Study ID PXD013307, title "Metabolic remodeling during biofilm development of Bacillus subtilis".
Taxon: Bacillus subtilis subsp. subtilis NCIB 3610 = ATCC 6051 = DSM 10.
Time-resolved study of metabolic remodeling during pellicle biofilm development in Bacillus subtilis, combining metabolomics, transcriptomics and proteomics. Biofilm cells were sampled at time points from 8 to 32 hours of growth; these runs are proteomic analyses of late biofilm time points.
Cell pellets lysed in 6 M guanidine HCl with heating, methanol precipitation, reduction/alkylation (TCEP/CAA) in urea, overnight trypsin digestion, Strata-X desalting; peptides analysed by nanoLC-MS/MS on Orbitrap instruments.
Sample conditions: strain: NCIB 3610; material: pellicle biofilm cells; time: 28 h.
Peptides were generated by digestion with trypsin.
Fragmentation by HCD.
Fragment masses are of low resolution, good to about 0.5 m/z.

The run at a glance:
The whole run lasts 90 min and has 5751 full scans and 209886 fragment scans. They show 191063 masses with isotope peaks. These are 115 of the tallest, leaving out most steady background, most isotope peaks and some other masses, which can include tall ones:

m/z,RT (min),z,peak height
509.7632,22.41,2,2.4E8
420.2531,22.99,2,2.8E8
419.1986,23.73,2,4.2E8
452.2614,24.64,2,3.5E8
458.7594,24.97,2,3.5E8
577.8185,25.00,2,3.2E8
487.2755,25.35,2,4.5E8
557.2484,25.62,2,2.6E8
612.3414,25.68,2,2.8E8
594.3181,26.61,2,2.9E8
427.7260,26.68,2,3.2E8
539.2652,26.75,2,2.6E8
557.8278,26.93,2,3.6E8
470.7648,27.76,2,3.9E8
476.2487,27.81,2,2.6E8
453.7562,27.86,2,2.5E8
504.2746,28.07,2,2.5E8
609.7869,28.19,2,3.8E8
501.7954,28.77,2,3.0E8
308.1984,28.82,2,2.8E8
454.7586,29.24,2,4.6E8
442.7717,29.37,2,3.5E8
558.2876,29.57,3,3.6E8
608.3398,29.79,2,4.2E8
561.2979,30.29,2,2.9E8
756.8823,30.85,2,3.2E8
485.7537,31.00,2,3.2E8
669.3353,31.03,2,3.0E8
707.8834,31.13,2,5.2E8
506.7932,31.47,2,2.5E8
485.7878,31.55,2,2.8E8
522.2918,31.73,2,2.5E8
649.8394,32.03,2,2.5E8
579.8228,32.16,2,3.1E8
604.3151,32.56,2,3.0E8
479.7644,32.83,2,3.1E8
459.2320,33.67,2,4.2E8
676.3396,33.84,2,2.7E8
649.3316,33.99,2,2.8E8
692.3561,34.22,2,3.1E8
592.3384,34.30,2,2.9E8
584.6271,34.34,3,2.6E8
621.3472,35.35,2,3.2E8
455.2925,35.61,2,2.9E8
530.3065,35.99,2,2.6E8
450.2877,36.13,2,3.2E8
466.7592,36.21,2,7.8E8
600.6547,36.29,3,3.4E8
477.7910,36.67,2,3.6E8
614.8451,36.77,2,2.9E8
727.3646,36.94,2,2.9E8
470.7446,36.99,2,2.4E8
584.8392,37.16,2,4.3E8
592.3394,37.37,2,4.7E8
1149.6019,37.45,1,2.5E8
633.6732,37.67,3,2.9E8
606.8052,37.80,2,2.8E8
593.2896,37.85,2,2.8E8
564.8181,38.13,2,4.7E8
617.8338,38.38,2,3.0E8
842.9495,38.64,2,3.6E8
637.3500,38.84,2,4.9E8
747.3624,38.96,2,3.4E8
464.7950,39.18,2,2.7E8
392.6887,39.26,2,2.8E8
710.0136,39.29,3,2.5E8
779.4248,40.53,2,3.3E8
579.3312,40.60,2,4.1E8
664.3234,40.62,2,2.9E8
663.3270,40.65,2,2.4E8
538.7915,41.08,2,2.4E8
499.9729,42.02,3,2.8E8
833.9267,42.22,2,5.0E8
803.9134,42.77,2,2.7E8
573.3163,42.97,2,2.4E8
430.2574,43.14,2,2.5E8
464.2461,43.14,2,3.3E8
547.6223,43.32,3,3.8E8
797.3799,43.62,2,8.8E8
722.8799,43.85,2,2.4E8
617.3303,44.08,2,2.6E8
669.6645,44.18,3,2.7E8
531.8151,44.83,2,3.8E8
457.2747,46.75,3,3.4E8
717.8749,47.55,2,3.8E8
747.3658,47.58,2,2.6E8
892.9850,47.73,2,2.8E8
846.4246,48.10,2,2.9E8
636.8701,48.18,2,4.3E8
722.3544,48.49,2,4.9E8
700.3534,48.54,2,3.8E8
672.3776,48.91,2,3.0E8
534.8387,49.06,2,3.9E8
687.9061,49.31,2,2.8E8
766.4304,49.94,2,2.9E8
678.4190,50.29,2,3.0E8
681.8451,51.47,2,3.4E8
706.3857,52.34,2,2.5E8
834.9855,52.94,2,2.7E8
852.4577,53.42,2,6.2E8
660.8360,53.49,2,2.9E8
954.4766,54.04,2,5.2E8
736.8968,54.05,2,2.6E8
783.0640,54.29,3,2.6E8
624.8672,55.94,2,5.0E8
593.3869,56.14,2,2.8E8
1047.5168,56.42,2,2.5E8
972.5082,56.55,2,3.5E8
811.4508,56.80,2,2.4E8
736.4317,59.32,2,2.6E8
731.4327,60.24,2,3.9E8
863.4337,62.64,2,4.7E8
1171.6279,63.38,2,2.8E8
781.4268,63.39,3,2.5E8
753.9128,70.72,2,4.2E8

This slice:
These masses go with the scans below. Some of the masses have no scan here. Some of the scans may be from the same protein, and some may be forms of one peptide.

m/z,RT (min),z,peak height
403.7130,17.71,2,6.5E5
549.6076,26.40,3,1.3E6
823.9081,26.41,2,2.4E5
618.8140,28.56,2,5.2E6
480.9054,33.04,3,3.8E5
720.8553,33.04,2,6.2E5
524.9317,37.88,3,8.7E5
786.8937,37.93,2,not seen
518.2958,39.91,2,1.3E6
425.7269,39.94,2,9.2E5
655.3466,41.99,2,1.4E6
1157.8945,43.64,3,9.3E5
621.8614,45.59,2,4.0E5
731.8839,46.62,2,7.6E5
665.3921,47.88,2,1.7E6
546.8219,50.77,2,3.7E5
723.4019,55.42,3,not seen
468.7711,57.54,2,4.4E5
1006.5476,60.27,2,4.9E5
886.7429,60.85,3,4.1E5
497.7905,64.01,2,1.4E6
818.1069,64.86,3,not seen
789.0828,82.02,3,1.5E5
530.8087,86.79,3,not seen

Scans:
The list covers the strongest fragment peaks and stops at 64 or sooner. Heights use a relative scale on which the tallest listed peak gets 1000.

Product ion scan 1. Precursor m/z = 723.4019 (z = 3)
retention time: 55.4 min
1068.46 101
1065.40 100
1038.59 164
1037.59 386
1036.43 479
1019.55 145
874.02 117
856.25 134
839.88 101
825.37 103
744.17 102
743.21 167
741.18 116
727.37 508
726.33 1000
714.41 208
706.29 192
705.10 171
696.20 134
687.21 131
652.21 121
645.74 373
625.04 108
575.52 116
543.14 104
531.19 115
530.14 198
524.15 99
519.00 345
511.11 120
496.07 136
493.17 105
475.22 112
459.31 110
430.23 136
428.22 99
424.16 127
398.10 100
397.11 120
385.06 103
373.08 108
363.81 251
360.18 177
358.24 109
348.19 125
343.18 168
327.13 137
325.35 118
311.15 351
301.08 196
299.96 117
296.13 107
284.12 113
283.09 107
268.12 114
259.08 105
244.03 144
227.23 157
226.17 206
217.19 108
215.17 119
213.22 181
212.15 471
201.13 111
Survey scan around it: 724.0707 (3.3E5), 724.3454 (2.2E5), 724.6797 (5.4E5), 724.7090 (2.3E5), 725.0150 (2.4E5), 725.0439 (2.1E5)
Likeliest peptide: WGGEELAIYLPNVPVAVGKR (99%)
Protein: Uncharacterized protein YtrP (ytrP, O34325)
Peak assignments:
- 726.33: y7
- 727.37: y7 M+1
- 1036.43: y10
- 1037.59: y10 M+1
- 519.00: y10^2+
- 363.81: y7^2+
- 530.14: y5
- 301.08: b3
- 360.18: y3
- 743.21: b7
- 244.03: b2
- 856.25: b8
- 575.52: y11^2+
- 459.31: y4
- 825.37: y8
- 744.17: b7 M+1

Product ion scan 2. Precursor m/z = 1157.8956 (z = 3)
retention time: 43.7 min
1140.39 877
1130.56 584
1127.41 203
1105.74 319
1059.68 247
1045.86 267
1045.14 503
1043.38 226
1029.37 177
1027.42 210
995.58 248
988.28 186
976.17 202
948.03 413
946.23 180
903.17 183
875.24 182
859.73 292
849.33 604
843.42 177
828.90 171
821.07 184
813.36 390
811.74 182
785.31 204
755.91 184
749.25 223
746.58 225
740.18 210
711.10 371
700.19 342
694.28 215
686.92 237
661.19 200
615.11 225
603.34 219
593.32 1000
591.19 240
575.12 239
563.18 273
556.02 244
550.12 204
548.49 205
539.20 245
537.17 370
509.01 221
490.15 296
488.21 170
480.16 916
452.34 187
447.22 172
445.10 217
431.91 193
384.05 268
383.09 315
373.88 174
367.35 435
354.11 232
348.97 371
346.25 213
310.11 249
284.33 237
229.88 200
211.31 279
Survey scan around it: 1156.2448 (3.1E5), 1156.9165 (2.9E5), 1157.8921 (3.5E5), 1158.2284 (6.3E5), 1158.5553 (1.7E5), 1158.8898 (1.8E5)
Likeliest peptide: LPFPLM[Oxidation]YM[Oxidation]VIEDC[Carbamidomethyl]LPEGIESFNRDGAAAKR (90%)
Protein: a variant or close relative of Uncharacterized protein YeaD (yeaD, P94475)
Peak assignments:
- 1140.39: b19^2+
- 1105.74: y10
- 211.31: b2
- 746.58: y14^2+
- 445.10: y4

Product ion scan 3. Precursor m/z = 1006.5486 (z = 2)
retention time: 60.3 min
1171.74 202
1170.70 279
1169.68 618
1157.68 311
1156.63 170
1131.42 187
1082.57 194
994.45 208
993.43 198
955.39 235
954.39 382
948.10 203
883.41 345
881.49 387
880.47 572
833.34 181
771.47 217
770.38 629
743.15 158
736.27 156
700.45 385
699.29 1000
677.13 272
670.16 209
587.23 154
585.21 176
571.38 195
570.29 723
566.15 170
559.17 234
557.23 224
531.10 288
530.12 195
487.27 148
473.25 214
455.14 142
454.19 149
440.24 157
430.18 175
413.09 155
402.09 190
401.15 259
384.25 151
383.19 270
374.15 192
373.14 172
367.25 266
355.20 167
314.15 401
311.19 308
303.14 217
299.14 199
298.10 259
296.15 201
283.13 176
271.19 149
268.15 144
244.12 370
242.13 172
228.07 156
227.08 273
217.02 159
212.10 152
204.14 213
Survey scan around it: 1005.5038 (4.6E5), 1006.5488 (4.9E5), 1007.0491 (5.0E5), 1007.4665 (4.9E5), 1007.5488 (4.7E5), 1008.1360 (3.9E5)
Against scan 1, the neutral mass is about 156.10 Da lighter. Recurring here: scan 1's b2 and b7. Shifted by that mass: scan 1's y3 to 204.14 (y2 here), y4 to 303.14 (y3 here), y5 to 374.15 (y4 here), y7 to 570.29 (y6 here), y10 to 880.47 (y9 here).
Likeliest peptide: WGGEELAIYLPNVPVAVGK (99%)
Protein: Uncharacterized protein YtrP (ytrP, O34325)
Peak assignments:
- 570.29: y6
- 880.47: y9
- 881.49: y9 M+1
- 244.12: b2
- 531.10: a5
- 559.17: b5
- 303.14: y3
- 473.25: y5
- 204.14: y2
- 993.43: y10
- 571.38: y6 M+1
- 374.15: y4
- 283.13: b3-H2O
- 430.18: b4
- 1156.63: y11
- 743.15: b7

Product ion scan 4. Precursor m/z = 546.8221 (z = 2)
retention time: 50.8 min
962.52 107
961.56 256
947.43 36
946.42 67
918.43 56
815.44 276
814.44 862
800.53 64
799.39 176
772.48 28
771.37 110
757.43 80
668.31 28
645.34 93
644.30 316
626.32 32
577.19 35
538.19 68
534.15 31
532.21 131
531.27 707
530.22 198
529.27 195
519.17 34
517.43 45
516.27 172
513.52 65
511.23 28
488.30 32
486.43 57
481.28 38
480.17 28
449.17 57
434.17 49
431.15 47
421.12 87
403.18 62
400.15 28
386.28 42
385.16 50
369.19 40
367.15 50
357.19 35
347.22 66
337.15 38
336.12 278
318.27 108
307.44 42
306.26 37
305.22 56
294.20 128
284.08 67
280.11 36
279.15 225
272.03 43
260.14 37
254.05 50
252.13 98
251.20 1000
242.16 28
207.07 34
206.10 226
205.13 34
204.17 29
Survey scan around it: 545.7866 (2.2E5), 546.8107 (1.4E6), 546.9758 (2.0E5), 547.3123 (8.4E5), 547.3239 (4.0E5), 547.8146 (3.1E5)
Likeliest peptide: RLVFPWFK (55%)
Protein: Uncharacterized protein YeaD (yeaD, P94475), if the peptide is right
Peak assignments:
- 799.39: b6
- 516.27: b4
- 294.20: y2
- 771.37: a6
- 946.42: b7
- 800.53: b6 M+1
- 517.43: b4 M+1
- 369.19: b3
- 947.43: b7 M+1
- 577.19: y4
- 480.17: y3
- 242.16: a2

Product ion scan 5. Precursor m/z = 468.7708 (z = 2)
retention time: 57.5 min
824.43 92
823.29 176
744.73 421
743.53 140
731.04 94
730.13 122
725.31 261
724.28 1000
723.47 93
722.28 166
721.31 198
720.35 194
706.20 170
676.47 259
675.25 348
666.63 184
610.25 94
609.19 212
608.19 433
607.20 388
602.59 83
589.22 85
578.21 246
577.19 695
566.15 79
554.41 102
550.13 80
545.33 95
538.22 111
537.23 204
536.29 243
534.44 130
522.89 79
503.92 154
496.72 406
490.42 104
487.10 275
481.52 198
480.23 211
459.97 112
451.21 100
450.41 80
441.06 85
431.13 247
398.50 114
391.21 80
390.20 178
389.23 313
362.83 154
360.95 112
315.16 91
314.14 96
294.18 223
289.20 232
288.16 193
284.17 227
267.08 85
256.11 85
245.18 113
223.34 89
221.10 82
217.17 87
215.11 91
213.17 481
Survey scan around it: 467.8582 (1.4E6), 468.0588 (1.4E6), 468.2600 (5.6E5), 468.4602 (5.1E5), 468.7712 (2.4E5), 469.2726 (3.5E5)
Likeliest peptide: LVFPWFK (85%)
Protein: Uncharacterized protein YeaD (yeaD, P94475)
Peak assignments:
- 724.28: y5
- 577.19: y4
- 213.17: b2
- 725.31: y5 M+1
- 578.21: y4 M+1
- 294.18: y2
- 480.23: y3
- 362.83: y5^2+
- 459.97: prec-H2O^2+

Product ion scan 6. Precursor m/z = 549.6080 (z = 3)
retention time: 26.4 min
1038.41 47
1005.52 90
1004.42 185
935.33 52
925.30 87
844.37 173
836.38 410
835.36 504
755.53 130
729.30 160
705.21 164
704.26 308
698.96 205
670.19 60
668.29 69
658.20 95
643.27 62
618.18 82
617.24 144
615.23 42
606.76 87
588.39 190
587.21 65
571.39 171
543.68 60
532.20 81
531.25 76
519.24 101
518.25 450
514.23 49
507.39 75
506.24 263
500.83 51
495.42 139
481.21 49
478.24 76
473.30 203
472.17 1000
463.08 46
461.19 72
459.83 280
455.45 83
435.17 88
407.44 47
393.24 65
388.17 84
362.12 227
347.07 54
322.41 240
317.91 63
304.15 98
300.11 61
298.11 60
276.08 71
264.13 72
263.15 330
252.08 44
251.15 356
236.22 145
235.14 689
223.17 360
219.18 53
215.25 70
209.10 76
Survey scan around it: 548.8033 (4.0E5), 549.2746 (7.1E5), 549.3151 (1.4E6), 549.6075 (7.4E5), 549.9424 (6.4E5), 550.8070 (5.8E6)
Likeliest peptide: HLAIAHC[Carbamidomethyl]DAADPISR (99%)
Protein: Uncharacterized protein YeaD (yeaD, P94475)
Peak assignments:
- 472.17: y4
- 223.17: a2
- 251.15: b2
- 459.83: b8^2+
- 506.24: b5
- 322.41: b6^2+
- 698.96: y13^2+
- 473.30: y4 M+1
- 588.39: b11^2+
- 1004.42: y9
- 844.37: y8
- 571.39: y10^2+
- 729.30: y7
- 495.42: b9^2+
- 755.53: y14^2+
- 304.15: b3-H2O
- 658.20: y6
- 1005.52: y9 M+1
- 435.17: b4
- 606.76: y11^2+
- 478.24: a5
- 507.39: b5 M+1
- 393.24: b7-H2O^2+
- 587.21: y5
- 643.27: b6

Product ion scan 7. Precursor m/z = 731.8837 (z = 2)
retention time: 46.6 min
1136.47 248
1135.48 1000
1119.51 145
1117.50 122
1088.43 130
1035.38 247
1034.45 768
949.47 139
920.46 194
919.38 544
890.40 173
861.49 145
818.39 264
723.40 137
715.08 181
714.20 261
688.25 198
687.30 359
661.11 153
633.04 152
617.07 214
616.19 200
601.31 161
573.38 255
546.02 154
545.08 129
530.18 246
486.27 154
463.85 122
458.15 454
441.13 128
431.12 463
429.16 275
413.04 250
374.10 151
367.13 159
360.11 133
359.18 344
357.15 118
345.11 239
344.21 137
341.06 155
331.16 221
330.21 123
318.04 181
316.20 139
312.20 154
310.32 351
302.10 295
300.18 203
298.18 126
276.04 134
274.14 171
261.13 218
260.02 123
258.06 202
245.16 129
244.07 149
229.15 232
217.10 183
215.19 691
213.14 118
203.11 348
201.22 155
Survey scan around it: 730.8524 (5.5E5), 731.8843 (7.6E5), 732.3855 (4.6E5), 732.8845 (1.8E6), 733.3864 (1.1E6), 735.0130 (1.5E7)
Likeliest peptide: LTLTDTMNDLAVR (99%)
Protein: Uncharacterized protein YtrP (ytrP, O34325)
Peak assignments:
- 1135.48: y10
- 1034.45: y9
- 215.19: b2
- 919.38: y8
- 458.15: y4
- 687.30: y6
- 429.16: b4
- 818.39: y7
- 573.38: y5
- 1136.47: y10 M+1
- 1035.38: y9 M+1
- 345.11: y3
- 300.18: a3
- 688.25: y6 M+1
- 920.46: y8 M+1
- 890.40: b8
- 274.14: y2
- 344.21: y6^2+
- 1117.50: y10-H2O

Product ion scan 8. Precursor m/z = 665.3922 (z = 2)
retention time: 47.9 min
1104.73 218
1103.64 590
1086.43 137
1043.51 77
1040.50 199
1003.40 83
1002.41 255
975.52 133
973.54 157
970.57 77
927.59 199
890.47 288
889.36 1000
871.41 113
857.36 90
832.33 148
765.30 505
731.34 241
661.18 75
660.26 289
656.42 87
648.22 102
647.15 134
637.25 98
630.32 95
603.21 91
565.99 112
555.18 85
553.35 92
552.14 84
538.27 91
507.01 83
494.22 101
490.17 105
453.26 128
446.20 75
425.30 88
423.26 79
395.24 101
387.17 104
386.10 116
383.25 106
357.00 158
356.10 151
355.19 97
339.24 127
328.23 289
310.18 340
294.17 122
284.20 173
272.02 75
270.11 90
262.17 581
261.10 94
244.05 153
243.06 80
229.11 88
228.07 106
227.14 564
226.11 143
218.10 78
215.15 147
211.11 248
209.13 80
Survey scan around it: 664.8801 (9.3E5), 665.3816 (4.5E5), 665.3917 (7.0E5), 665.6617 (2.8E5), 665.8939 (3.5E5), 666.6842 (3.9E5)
Likeliest peptide: LITIGTAGILDSR (99%)
Protein: Uncharacterized protein YheG (yheG, O07548)
Peak assignments:
- 889.36: y9
- 1103.64: y11
- 262.17: y2
- 227.14: b2
- 310.18: b3-H2O
- 328.23: b3
- 660.26: y6
- 890.47: y9 M+1
- 1002.41: y10
- 731.34: y7
- 1104.73: y11 M+1
- 244.05: y2-H2O
- 832.33: y8
- 871.41: y9-H2O
- 490.17: y4
- 603.21: y5
- 656.42: prec-H2O^2+
- 1003.40: y10 M+1
- 209.13: b2-H2O
- 423.26: b4-H2O
- 661.18: y6 M+1

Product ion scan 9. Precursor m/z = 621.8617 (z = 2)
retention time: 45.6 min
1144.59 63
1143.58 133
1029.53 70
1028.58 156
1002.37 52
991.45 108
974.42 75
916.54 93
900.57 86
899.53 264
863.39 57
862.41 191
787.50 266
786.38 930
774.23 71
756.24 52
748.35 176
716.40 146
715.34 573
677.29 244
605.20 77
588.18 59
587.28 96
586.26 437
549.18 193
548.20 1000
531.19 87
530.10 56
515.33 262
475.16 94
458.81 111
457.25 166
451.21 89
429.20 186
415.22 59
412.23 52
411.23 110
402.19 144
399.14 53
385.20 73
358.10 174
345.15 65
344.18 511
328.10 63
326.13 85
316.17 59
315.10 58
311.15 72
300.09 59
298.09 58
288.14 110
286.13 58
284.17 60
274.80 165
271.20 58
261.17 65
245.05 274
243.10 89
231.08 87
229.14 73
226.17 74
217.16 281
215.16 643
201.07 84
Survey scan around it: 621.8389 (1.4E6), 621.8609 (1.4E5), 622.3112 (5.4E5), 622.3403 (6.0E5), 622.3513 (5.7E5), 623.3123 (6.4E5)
Likeliest peptide: no confident match

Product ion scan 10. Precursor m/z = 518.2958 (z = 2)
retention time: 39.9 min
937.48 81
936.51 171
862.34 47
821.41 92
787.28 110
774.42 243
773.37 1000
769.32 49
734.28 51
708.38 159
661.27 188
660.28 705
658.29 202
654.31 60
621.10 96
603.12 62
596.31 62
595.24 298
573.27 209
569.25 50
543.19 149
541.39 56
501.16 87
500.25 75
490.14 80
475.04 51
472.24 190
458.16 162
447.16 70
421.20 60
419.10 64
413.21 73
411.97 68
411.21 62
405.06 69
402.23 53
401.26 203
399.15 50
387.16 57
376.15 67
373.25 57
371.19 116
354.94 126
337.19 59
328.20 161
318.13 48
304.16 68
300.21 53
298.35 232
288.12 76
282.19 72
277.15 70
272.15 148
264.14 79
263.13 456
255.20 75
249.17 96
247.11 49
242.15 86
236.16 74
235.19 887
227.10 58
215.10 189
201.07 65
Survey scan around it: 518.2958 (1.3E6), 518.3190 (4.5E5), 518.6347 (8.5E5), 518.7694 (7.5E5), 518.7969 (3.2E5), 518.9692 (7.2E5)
Likeliest peptide: VYLSGDILR (99%)
Protein: Uncharacterized protein YtrP (ytrP, O34325)
Peak assignments:
- 773.37: y7
- 235.19: a2
- 660.28: y6
- 263.13: b2
- 774.42: y7 M+1
- 573.27: y5
- 401.26: y3
- 661.27: y6 M+1
- 936.51: y8
- 937.48: y8 M+1
- 288.12: y2
- 376.15: b3
- 387.16: y7^2+
- 402.23: y3 M+1

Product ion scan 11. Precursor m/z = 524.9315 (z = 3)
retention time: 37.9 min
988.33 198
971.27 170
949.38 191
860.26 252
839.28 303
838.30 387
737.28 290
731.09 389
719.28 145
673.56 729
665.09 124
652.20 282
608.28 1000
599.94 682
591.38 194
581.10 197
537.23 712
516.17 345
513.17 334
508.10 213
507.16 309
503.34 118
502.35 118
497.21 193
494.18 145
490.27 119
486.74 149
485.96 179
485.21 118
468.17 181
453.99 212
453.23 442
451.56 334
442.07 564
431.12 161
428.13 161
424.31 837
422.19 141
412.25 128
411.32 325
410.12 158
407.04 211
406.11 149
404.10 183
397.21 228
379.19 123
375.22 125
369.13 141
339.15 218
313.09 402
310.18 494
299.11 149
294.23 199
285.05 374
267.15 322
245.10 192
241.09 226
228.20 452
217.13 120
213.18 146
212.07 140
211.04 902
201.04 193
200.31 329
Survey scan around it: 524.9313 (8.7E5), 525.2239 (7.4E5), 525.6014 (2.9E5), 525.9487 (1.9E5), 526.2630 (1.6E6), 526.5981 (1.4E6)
Likeliest peptide: NIFPIQEGDQHFK (99%)
Protein: Uncharacterized protein YeaD (yeaD, P94475)
Peak assignments:
- 673.56: y11^2+
- 599.94: y10^2+
- 228.20: b2
- 731.09: y6
- 860.26: y7
- 294.23: y2
- 988.33: y8
- 431.12: y3
- 375.22: b3

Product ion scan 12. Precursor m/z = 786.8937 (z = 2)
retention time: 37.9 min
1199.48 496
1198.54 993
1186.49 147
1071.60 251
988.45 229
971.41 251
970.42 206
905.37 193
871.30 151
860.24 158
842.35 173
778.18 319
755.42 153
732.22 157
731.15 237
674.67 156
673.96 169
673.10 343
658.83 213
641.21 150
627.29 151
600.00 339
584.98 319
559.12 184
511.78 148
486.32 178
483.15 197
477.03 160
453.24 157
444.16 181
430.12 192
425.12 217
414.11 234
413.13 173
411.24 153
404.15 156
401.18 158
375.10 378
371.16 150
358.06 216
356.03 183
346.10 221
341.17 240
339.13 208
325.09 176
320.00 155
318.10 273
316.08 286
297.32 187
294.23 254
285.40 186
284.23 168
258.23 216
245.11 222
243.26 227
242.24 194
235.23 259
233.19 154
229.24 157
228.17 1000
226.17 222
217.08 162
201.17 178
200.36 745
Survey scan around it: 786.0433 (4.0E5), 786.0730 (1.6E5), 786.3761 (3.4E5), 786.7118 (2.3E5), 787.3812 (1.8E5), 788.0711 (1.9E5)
Same neutral mass as scan 11, at another charge and at about the same time. Shared peaks include scan 11's b2, b3, y2, y6, y7, y8, y10^2+ and y11^2+.
Likeliest peptide: NIFPIQEGDQHFK (99%)
Protein: Uncharacterized protein YeaD (yeaD, P94475)
Peak assignments:
- 228.17: b2
- 1198.54: y10
- 200.36: a2
- 1199.48: y10 M+1
- 375.10: b3
- 673.10: y11^2+
- 600.00: y10^2+
- 778.18: prec-H2O^2+
- 294.23: y2
- 971.41: y8-NH3
- 731.15: y6
- 414.11: y3-NH3
- 988.45: y8
- 358.06: b3-NH3
- 970.42: y8-H2O
- 559.12: y4
- 444.16: a4
- 842.35: b7 or y7-H2O
- 413.13: y3-H2O
- 860.24: y7

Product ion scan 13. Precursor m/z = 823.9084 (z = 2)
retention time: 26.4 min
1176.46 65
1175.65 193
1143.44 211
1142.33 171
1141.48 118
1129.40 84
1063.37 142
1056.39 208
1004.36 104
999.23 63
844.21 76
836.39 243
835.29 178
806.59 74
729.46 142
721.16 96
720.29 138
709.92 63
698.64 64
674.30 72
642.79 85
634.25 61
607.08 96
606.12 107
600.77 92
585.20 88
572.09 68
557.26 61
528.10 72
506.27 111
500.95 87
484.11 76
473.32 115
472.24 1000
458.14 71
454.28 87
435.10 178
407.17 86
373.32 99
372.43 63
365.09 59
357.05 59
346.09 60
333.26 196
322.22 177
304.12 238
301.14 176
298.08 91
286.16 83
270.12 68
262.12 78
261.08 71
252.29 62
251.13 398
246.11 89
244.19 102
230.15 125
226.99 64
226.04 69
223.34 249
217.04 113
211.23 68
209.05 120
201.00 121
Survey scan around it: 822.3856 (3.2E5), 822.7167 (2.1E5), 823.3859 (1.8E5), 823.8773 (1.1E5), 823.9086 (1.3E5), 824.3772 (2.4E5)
The same neutral mass as scan 6, at another charge and at about the same time. Shared peaks include scan 6's b2, b5, y4, y7 and y9.
Likeliest peptide: HLAIAHC[Carbamidomethyl]DAADPISR (99%)
Protein: Uncharacterized protein YeaD (yeaD, P94475)
Peak assignments:
- 472.24: y4
- 251.13: b2
- 304.12: b3-H2O
- 1175.65: b11
- 322.22: b3
- 729.46: y7
- 1141.48: y10
- 473.32: y4 M+1
- 506.27: b5
- 1004.36: y9
- 244.19: y2-H2O
- 454.28: y4-H2O
- 407.17: a4
- 262.12: y2
- 1176.46: b11 M+1
- 365.09: y7^2+

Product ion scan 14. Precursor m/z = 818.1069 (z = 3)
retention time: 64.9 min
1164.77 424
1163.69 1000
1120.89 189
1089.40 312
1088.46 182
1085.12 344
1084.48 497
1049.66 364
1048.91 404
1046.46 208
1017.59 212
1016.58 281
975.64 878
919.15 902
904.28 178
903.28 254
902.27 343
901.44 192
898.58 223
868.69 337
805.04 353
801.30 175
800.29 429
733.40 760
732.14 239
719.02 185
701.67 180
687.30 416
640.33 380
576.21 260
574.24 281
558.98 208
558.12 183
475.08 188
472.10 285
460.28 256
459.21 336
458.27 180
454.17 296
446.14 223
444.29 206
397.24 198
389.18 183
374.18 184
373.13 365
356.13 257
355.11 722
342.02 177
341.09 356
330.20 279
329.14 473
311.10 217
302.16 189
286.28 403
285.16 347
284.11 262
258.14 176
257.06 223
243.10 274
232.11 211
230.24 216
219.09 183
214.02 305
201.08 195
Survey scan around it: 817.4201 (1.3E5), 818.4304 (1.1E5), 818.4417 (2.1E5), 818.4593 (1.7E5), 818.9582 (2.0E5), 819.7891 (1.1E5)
Likeliest peptide: VGQAFLTQAAADERFDIFALIR (99%)
Protein: Uncharacterized protein YheG (yheG, O07548)
Peak assignments:
- 919.15: y16^2+
- 975.64: y17^2+
- 733.40: y12^2+
- 1084.48: y19^2+
- 1048.91: y18^2+
- 640.33: y10^2+
- 285.16: b3
- 868.69: y15^2+
- 472.10: y4
- 257.06: a3

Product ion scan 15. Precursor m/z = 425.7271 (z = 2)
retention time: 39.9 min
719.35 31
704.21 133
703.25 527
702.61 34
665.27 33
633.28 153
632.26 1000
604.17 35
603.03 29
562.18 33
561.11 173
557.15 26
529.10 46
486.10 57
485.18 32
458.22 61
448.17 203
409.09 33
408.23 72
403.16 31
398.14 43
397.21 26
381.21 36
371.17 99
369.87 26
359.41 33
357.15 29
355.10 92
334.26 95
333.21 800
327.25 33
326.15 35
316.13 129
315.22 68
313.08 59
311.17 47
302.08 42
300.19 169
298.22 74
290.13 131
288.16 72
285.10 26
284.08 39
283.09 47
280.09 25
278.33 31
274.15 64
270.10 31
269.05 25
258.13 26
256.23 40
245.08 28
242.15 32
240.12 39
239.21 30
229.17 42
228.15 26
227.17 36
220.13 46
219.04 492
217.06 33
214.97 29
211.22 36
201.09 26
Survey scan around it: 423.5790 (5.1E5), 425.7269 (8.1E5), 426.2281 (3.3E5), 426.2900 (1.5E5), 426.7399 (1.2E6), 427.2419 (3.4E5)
Likeliest peptide: FAALDWK (99%)
Protein: Uncharacterized protein YeaD (yeaD, P94475)
Peak assignments:
- 632.26: y5
- 333.21: y2
- 703.25: y6
- 219.04: b2
- 448.17: y3
- 561.11: y4
- 633.28: y5 M+1
- 290.13: b3
- 316.13: y2-NH3
- 562.18: y4 M+1
- 403.16: b4
- 201.09: b2-H2O

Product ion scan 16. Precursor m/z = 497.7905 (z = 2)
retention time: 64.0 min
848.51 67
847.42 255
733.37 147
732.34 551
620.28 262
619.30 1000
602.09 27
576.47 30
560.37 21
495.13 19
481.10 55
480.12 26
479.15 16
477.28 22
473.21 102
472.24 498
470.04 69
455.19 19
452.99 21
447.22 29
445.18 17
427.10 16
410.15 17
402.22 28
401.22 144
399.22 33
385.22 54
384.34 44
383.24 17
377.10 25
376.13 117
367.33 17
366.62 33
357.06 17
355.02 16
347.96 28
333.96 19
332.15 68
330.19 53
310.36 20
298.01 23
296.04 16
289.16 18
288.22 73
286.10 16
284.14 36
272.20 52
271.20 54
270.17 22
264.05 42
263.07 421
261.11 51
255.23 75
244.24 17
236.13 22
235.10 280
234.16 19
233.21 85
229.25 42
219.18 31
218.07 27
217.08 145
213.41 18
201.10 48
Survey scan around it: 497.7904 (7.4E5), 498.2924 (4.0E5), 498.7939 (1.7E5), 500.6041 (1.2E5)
Likeliest peptide: FDIFALIR (99%)
Protein: Uncharacterized protein YheG (yheG, O07548)
Peak assignments:
- 619.30: y5
- 732.34: y6
- 472.24: y4
- 263.07: b2
- 235.10: a2
- 620.28: y5 M+1
- 847.42: y7
- 733.37: y6 M+1
- 401.22: y3
- 376.13: b3
- 473.21: y4 M+1
- 288.22: y2
- 848.51: y7 M+1
- 271.20: y2-NH3
- 402.22: y3 M+1
- 377.10: b3 M+1
- 270.17: y2-H2O

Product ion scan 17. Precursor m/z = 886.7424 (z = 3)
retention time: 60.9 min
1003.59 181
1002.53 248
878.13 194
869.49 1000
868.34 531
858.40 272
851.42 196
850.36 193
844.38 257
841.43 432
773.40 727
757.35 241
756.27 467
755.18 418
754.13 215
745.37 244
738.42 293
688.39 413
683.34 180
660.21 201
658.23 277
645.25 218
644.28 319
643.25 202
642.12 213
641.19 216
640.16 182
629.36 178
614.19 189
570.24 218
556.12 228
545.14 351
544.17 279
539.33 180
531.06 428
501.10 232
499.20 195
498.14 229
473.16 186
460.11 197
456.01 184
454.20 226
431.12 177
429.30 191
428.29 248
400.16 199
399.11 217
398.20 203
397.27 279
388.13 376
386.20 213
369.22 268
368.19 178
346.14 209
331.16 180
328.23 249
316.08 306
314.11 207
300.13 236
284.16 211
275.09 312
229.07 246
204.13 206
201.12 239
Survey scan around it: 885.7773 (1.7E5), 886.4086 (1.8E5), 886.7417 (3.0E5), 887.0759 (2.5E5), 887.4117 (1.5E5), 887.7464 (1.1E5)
Likeliest peptide: AEGTGDSFLTDAC[Carbamidomethyl]LDEMSLLANAAGK isolated at M+1 (90%)
Protein: Uncharacterized protein YtrP (ytrP, O34325)
Peak assignments:
- 531.06: b6 or y6
- 388.13: a5
- 644.28: y7
- 275.09: y3
- 844.38: y9
- 757.35: y8
- 346.14: y4
- 204.13: y2
- 460.11: y5

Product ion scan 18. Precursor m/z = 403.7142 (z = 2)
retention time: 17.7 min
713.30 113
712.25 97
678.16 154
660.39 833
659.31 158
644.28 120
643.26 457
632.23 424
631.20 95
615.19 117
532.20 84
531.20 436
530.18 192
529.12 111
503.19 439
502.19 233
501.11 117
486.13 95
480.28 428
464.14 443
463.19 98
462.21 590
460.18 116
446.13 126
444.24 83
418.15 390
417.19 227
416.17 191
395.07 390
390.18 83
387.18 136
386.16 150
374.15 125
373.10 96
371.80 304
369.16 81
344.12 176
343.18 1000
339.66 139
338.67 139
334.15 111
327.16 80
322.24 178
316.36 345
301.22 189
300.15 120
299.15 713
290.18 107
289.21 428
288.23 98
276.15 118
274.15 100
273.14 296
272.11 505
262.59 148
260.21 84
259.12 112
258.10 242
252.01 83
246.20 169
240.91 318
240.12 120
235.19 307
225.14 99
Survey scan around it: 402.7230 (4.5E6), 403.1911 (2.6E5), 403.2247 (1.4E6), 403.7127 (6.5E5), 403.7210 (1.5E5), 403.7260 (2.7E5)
Likeliest peptide: none found

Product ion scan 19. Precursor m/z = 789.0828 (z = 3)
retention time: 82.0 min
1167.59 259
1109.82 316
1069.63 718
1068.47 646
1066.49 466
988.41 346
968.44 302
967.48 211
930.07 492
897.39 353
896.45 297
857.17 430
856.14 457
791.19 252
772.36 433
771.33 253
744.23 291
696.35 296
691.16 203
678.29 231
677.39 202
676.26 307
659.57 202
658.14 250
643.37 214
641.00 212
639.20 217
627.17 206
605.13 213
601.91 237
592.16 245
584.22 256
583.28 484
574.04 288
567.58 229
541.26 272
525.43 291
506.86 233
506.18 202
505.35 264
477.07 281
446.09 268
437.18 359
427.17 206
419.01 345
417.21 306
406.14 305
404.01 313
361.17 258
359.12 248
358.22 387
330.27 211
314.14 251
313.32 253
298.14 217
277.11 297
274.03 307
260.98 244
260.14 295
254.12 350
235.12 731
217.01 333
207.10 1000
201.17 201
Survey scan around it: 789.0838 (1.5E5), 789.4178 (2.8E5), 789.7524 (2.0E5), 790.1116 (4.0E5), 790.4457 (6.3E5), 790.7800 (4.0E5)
Likeliest peptide: FSSDAFEEVVSVTASILHSVLK (99%)
Protein: Uncharacterized protein YeaD (yeaD, P94475)
Peak assignments:
- 207.10: a2
- 235.12: b2
- 1068.47: y10
- 583.28: y5
- 1066.49: y20^2+
- 856.14: y16^2+
- 437.18: b4
- 419.01: y12^3+ or b4-H2O
- 217.01: b2-H2O
- 1109.82: y21^2+ or b21^2+
- 896.45: y8
- 696.35: y6
- 260.14: y2
- 446.09: y4
- 1167.59: y11
- 678.29: y6-H2O
- 967.48: y9

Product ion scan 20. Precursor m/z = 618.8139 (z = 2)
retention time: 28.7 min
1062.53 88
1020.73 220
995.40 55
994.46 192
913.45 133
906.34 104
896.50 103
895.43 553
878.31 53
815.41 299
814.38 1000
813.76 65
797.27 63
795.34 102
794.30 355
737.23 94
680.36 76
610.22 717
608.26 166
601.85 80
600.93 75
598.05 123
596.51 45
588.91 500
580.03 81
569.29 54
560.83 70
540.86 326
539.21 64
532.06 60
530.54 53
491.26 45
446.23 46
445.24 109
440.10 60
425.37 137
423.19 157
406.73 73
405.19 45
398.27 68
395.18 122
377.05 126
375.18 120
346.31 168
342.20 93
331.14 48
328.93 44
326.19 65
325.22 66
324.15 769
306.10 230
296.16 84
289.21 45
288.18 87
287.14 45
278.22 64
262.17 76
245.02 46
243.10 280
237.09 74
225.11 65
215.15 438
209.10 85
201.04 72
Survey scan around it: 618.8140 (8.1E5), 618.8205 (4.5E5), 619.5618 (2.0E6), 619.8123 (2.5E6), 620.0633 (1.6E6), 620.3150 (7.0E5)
Likeliest peptide: ELVTGEYVGNR (99%)
Protein: Uncharacterized protein YheG (yheG, O07548)
Peak assignments:
- 324.15: b3-H2O
- 610.22: prec-H2O^2+
- 895.43: y8
- 215.15: a2
- 794.30: y7
- 243.10: b2
- 994.46: y9
- 346.31: y3
- 608.26: y5
- 445.24: y4
- 896.50: y8 M+1
- 795.34: y7 M+1
- 737.23: y6
- 342.20: b3
- 1062.53: b10
- 225.11: b2-H2O
- 995.40: y9 M+1
- 878.31: y8-NH3

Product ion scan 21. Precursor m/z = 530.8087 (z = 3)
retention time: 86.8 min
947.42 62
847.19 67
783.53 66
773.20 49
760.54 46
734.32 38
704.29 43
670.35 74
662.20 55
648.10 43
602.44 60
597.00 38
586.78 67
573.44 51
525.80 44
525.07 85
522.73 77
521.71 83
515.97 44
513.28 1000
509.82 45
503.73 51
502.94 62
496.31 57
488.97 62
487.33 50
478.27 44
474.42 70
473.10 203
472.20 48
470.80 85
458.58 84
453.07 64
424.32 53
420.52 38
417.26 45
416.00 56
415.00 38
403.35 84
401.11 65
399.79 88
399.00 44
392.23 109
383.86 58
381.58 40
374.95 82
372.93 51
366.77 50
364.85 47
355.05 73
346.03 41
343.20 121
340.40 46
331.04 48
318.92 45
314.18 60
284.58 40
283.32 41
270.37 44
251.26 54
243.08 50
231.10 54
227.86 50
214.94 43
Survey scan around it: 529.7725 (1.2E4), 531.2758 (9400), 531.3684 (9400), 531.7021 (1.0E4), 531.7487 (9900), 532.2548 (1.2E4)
Likeliest peptide: no reliable match

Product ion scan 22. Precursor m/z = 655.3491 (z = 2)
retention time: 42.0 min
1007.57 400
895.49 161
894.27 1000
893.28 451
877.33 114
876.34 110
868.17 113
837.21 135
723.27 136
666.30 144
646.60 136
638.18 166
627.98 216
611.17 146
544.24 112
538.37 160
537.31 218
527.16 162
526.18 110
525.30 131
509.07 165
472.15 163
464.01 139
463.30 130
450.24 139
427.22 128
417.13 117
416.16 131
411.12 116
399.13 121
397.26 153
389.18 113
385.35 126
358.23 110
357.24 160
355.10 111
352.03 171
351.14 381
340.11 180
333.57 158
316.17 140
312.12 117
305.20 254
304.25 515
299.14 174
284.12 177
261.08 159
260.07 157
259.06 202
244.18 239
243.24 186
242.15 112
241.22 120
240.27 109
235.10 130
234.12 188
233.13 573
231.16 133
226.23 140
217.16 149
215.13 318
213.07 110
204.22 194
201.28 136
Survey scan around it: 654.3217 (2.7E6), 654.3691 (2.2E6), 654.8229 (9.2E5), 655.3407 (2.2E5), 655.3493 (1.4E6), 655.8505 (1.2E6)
Likeliest peptide: GVFIGNGQSVFGK (75%)
Protein: Uncharacterized protein YtrP (ytrP, O34325), if the peptide is right
Peak assignments:
- 304.25: b3
- 893.28: y9
- 351.14: y3
- 537.31: y5
- 204.22: y2
- 450.24: y4
- 646.60: prec-H2O^2+
- 399.13: b4-H2O
- 389.18: a4

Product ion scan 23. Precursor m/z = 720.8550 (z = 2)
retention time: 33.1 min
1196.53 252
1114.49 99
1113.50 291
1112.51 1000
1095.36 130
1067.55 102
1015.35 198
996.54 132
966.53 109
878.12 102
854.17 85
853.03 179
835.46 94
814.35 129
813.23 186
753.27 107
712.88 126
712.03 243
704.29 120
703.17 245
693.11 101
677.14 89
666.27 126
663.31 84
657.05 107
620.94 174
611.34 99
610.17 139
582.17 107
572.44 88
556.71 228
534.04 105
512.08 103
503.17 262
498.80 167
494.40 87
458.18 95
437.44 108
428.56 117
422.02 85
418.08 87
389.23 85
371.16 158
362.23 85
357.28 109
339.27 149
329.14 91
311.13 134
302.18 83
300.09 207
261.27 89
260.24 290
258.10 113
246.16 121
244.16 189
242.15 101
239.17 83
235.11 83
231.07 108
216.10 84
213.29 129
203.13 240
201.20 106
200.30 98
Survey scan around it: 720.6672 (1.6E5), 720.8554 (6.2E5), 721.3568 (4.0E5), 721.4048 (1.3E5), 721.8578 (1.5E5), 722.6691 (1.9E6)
Likeliest peptide: EAKPSDFYNELK (99%)
Protein: Uncharacterized protein YtrP (ytrP, O34325)
Peak assignments:
- 1112.51: y9
- 1113.50: y9 M+1
- 260.24: y2
- 503.17: y4
- 712.03: prec-H2O^2+
- 556.71: y9^2+
- 1015.35: y8
- 813.23: y6
- 620.94: y10^2+
- 371.16: y3-H2O
- 610.17: b6-H2O
- 311.13: b3-H2O
- 666.27: y5
- 201.20: b2
- 242.15: y2-H2O
- 329.14: b3
- 389.23: y3

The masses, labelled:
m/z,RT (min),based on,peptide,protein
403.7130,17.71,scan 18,unlabelled,-
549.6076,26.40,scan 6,HLAIAHC[Carbamidomethyl]DAADPISR,yeaD
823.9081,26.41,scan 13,HLAIAHC[Carbamidomethyl]DAADPISR,yeaD
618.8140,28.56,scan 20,ELVTGEYVGNR,yheG
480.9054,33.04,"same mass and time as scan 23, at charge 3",EAKPSDFYNELK,ytrP
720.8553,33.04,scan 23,EAKPSDFYNELK,ytrP
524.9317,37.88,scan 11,NIFPIQEGDQHFK,yeaD
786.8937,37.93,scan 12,NIFPIQEGDQHFK,yeaD
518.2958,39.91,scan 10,VYLSGDILR,ytrP
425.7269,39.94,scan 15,FAALDWK,yeaD
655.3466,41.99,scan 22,GVFIGNGQSVFGK (uncertain),"ytrP, if the peptide is right"
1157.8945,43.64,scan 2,LPFPLM[Oxidation]YM[Oxidation]VIEDC[Carbamidomethyl]LPEGIESFNRDGAAAKR,a variant or close relative of yeaD
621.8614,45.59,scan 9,unlabelled,-
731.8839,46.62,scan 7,LTLTDTMNDLAVR,ytrP
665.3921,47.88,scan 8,LITIGTAGILDSR,yheG
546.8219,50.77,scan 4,RLVFPWFK (uncertain),"yeaD, if the peptide is right"
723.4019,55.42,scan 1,WGGEELAIYLPNVPVAVGKR,ytrP
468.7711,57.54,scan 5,LVFPWFK,yeaD
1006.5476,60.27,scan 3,WGGEELAIYLPNVPVAVGK,ytrP
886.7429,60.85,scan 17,AEGTGDSFLTDAC[Carbamidomethyl]LDEMSLLANAAGK isolated at M+1,ytrP
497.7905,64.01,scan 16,FDIFALIR,yheG
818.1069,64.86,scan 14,VGQAFLTQAAADERFDIFALIR,yheG
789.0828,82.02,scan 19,FSSDAFEEVVSVTASILHSVLK,yeaD
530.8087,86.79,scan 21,unlabelled,-

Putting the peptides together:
- Scans 1, 3, 7, 10, 17 and 23: 6 peptides of Uncharacterized protein YtrP (ytrP, O34325). These scans cover residues 196-204, 226-251, 283-295, 328-339 and 497-516 of its 579 residues. Scan 22 may belong here too.
- Scans 2, 5, 6, 11, 12, 13, 15 and 19: 6 peptides of Uncharacterized protein YeaD (yeaD, P94475) or of its close relatives. Scan 4 may belong here too.
- Scans 8, 14, 16 and 20: 4 peptides of Uncharacterized protein YheG (yheG, O07548). These scans cover residues 12-33, 98-110 and 191-201 of its 206 residues.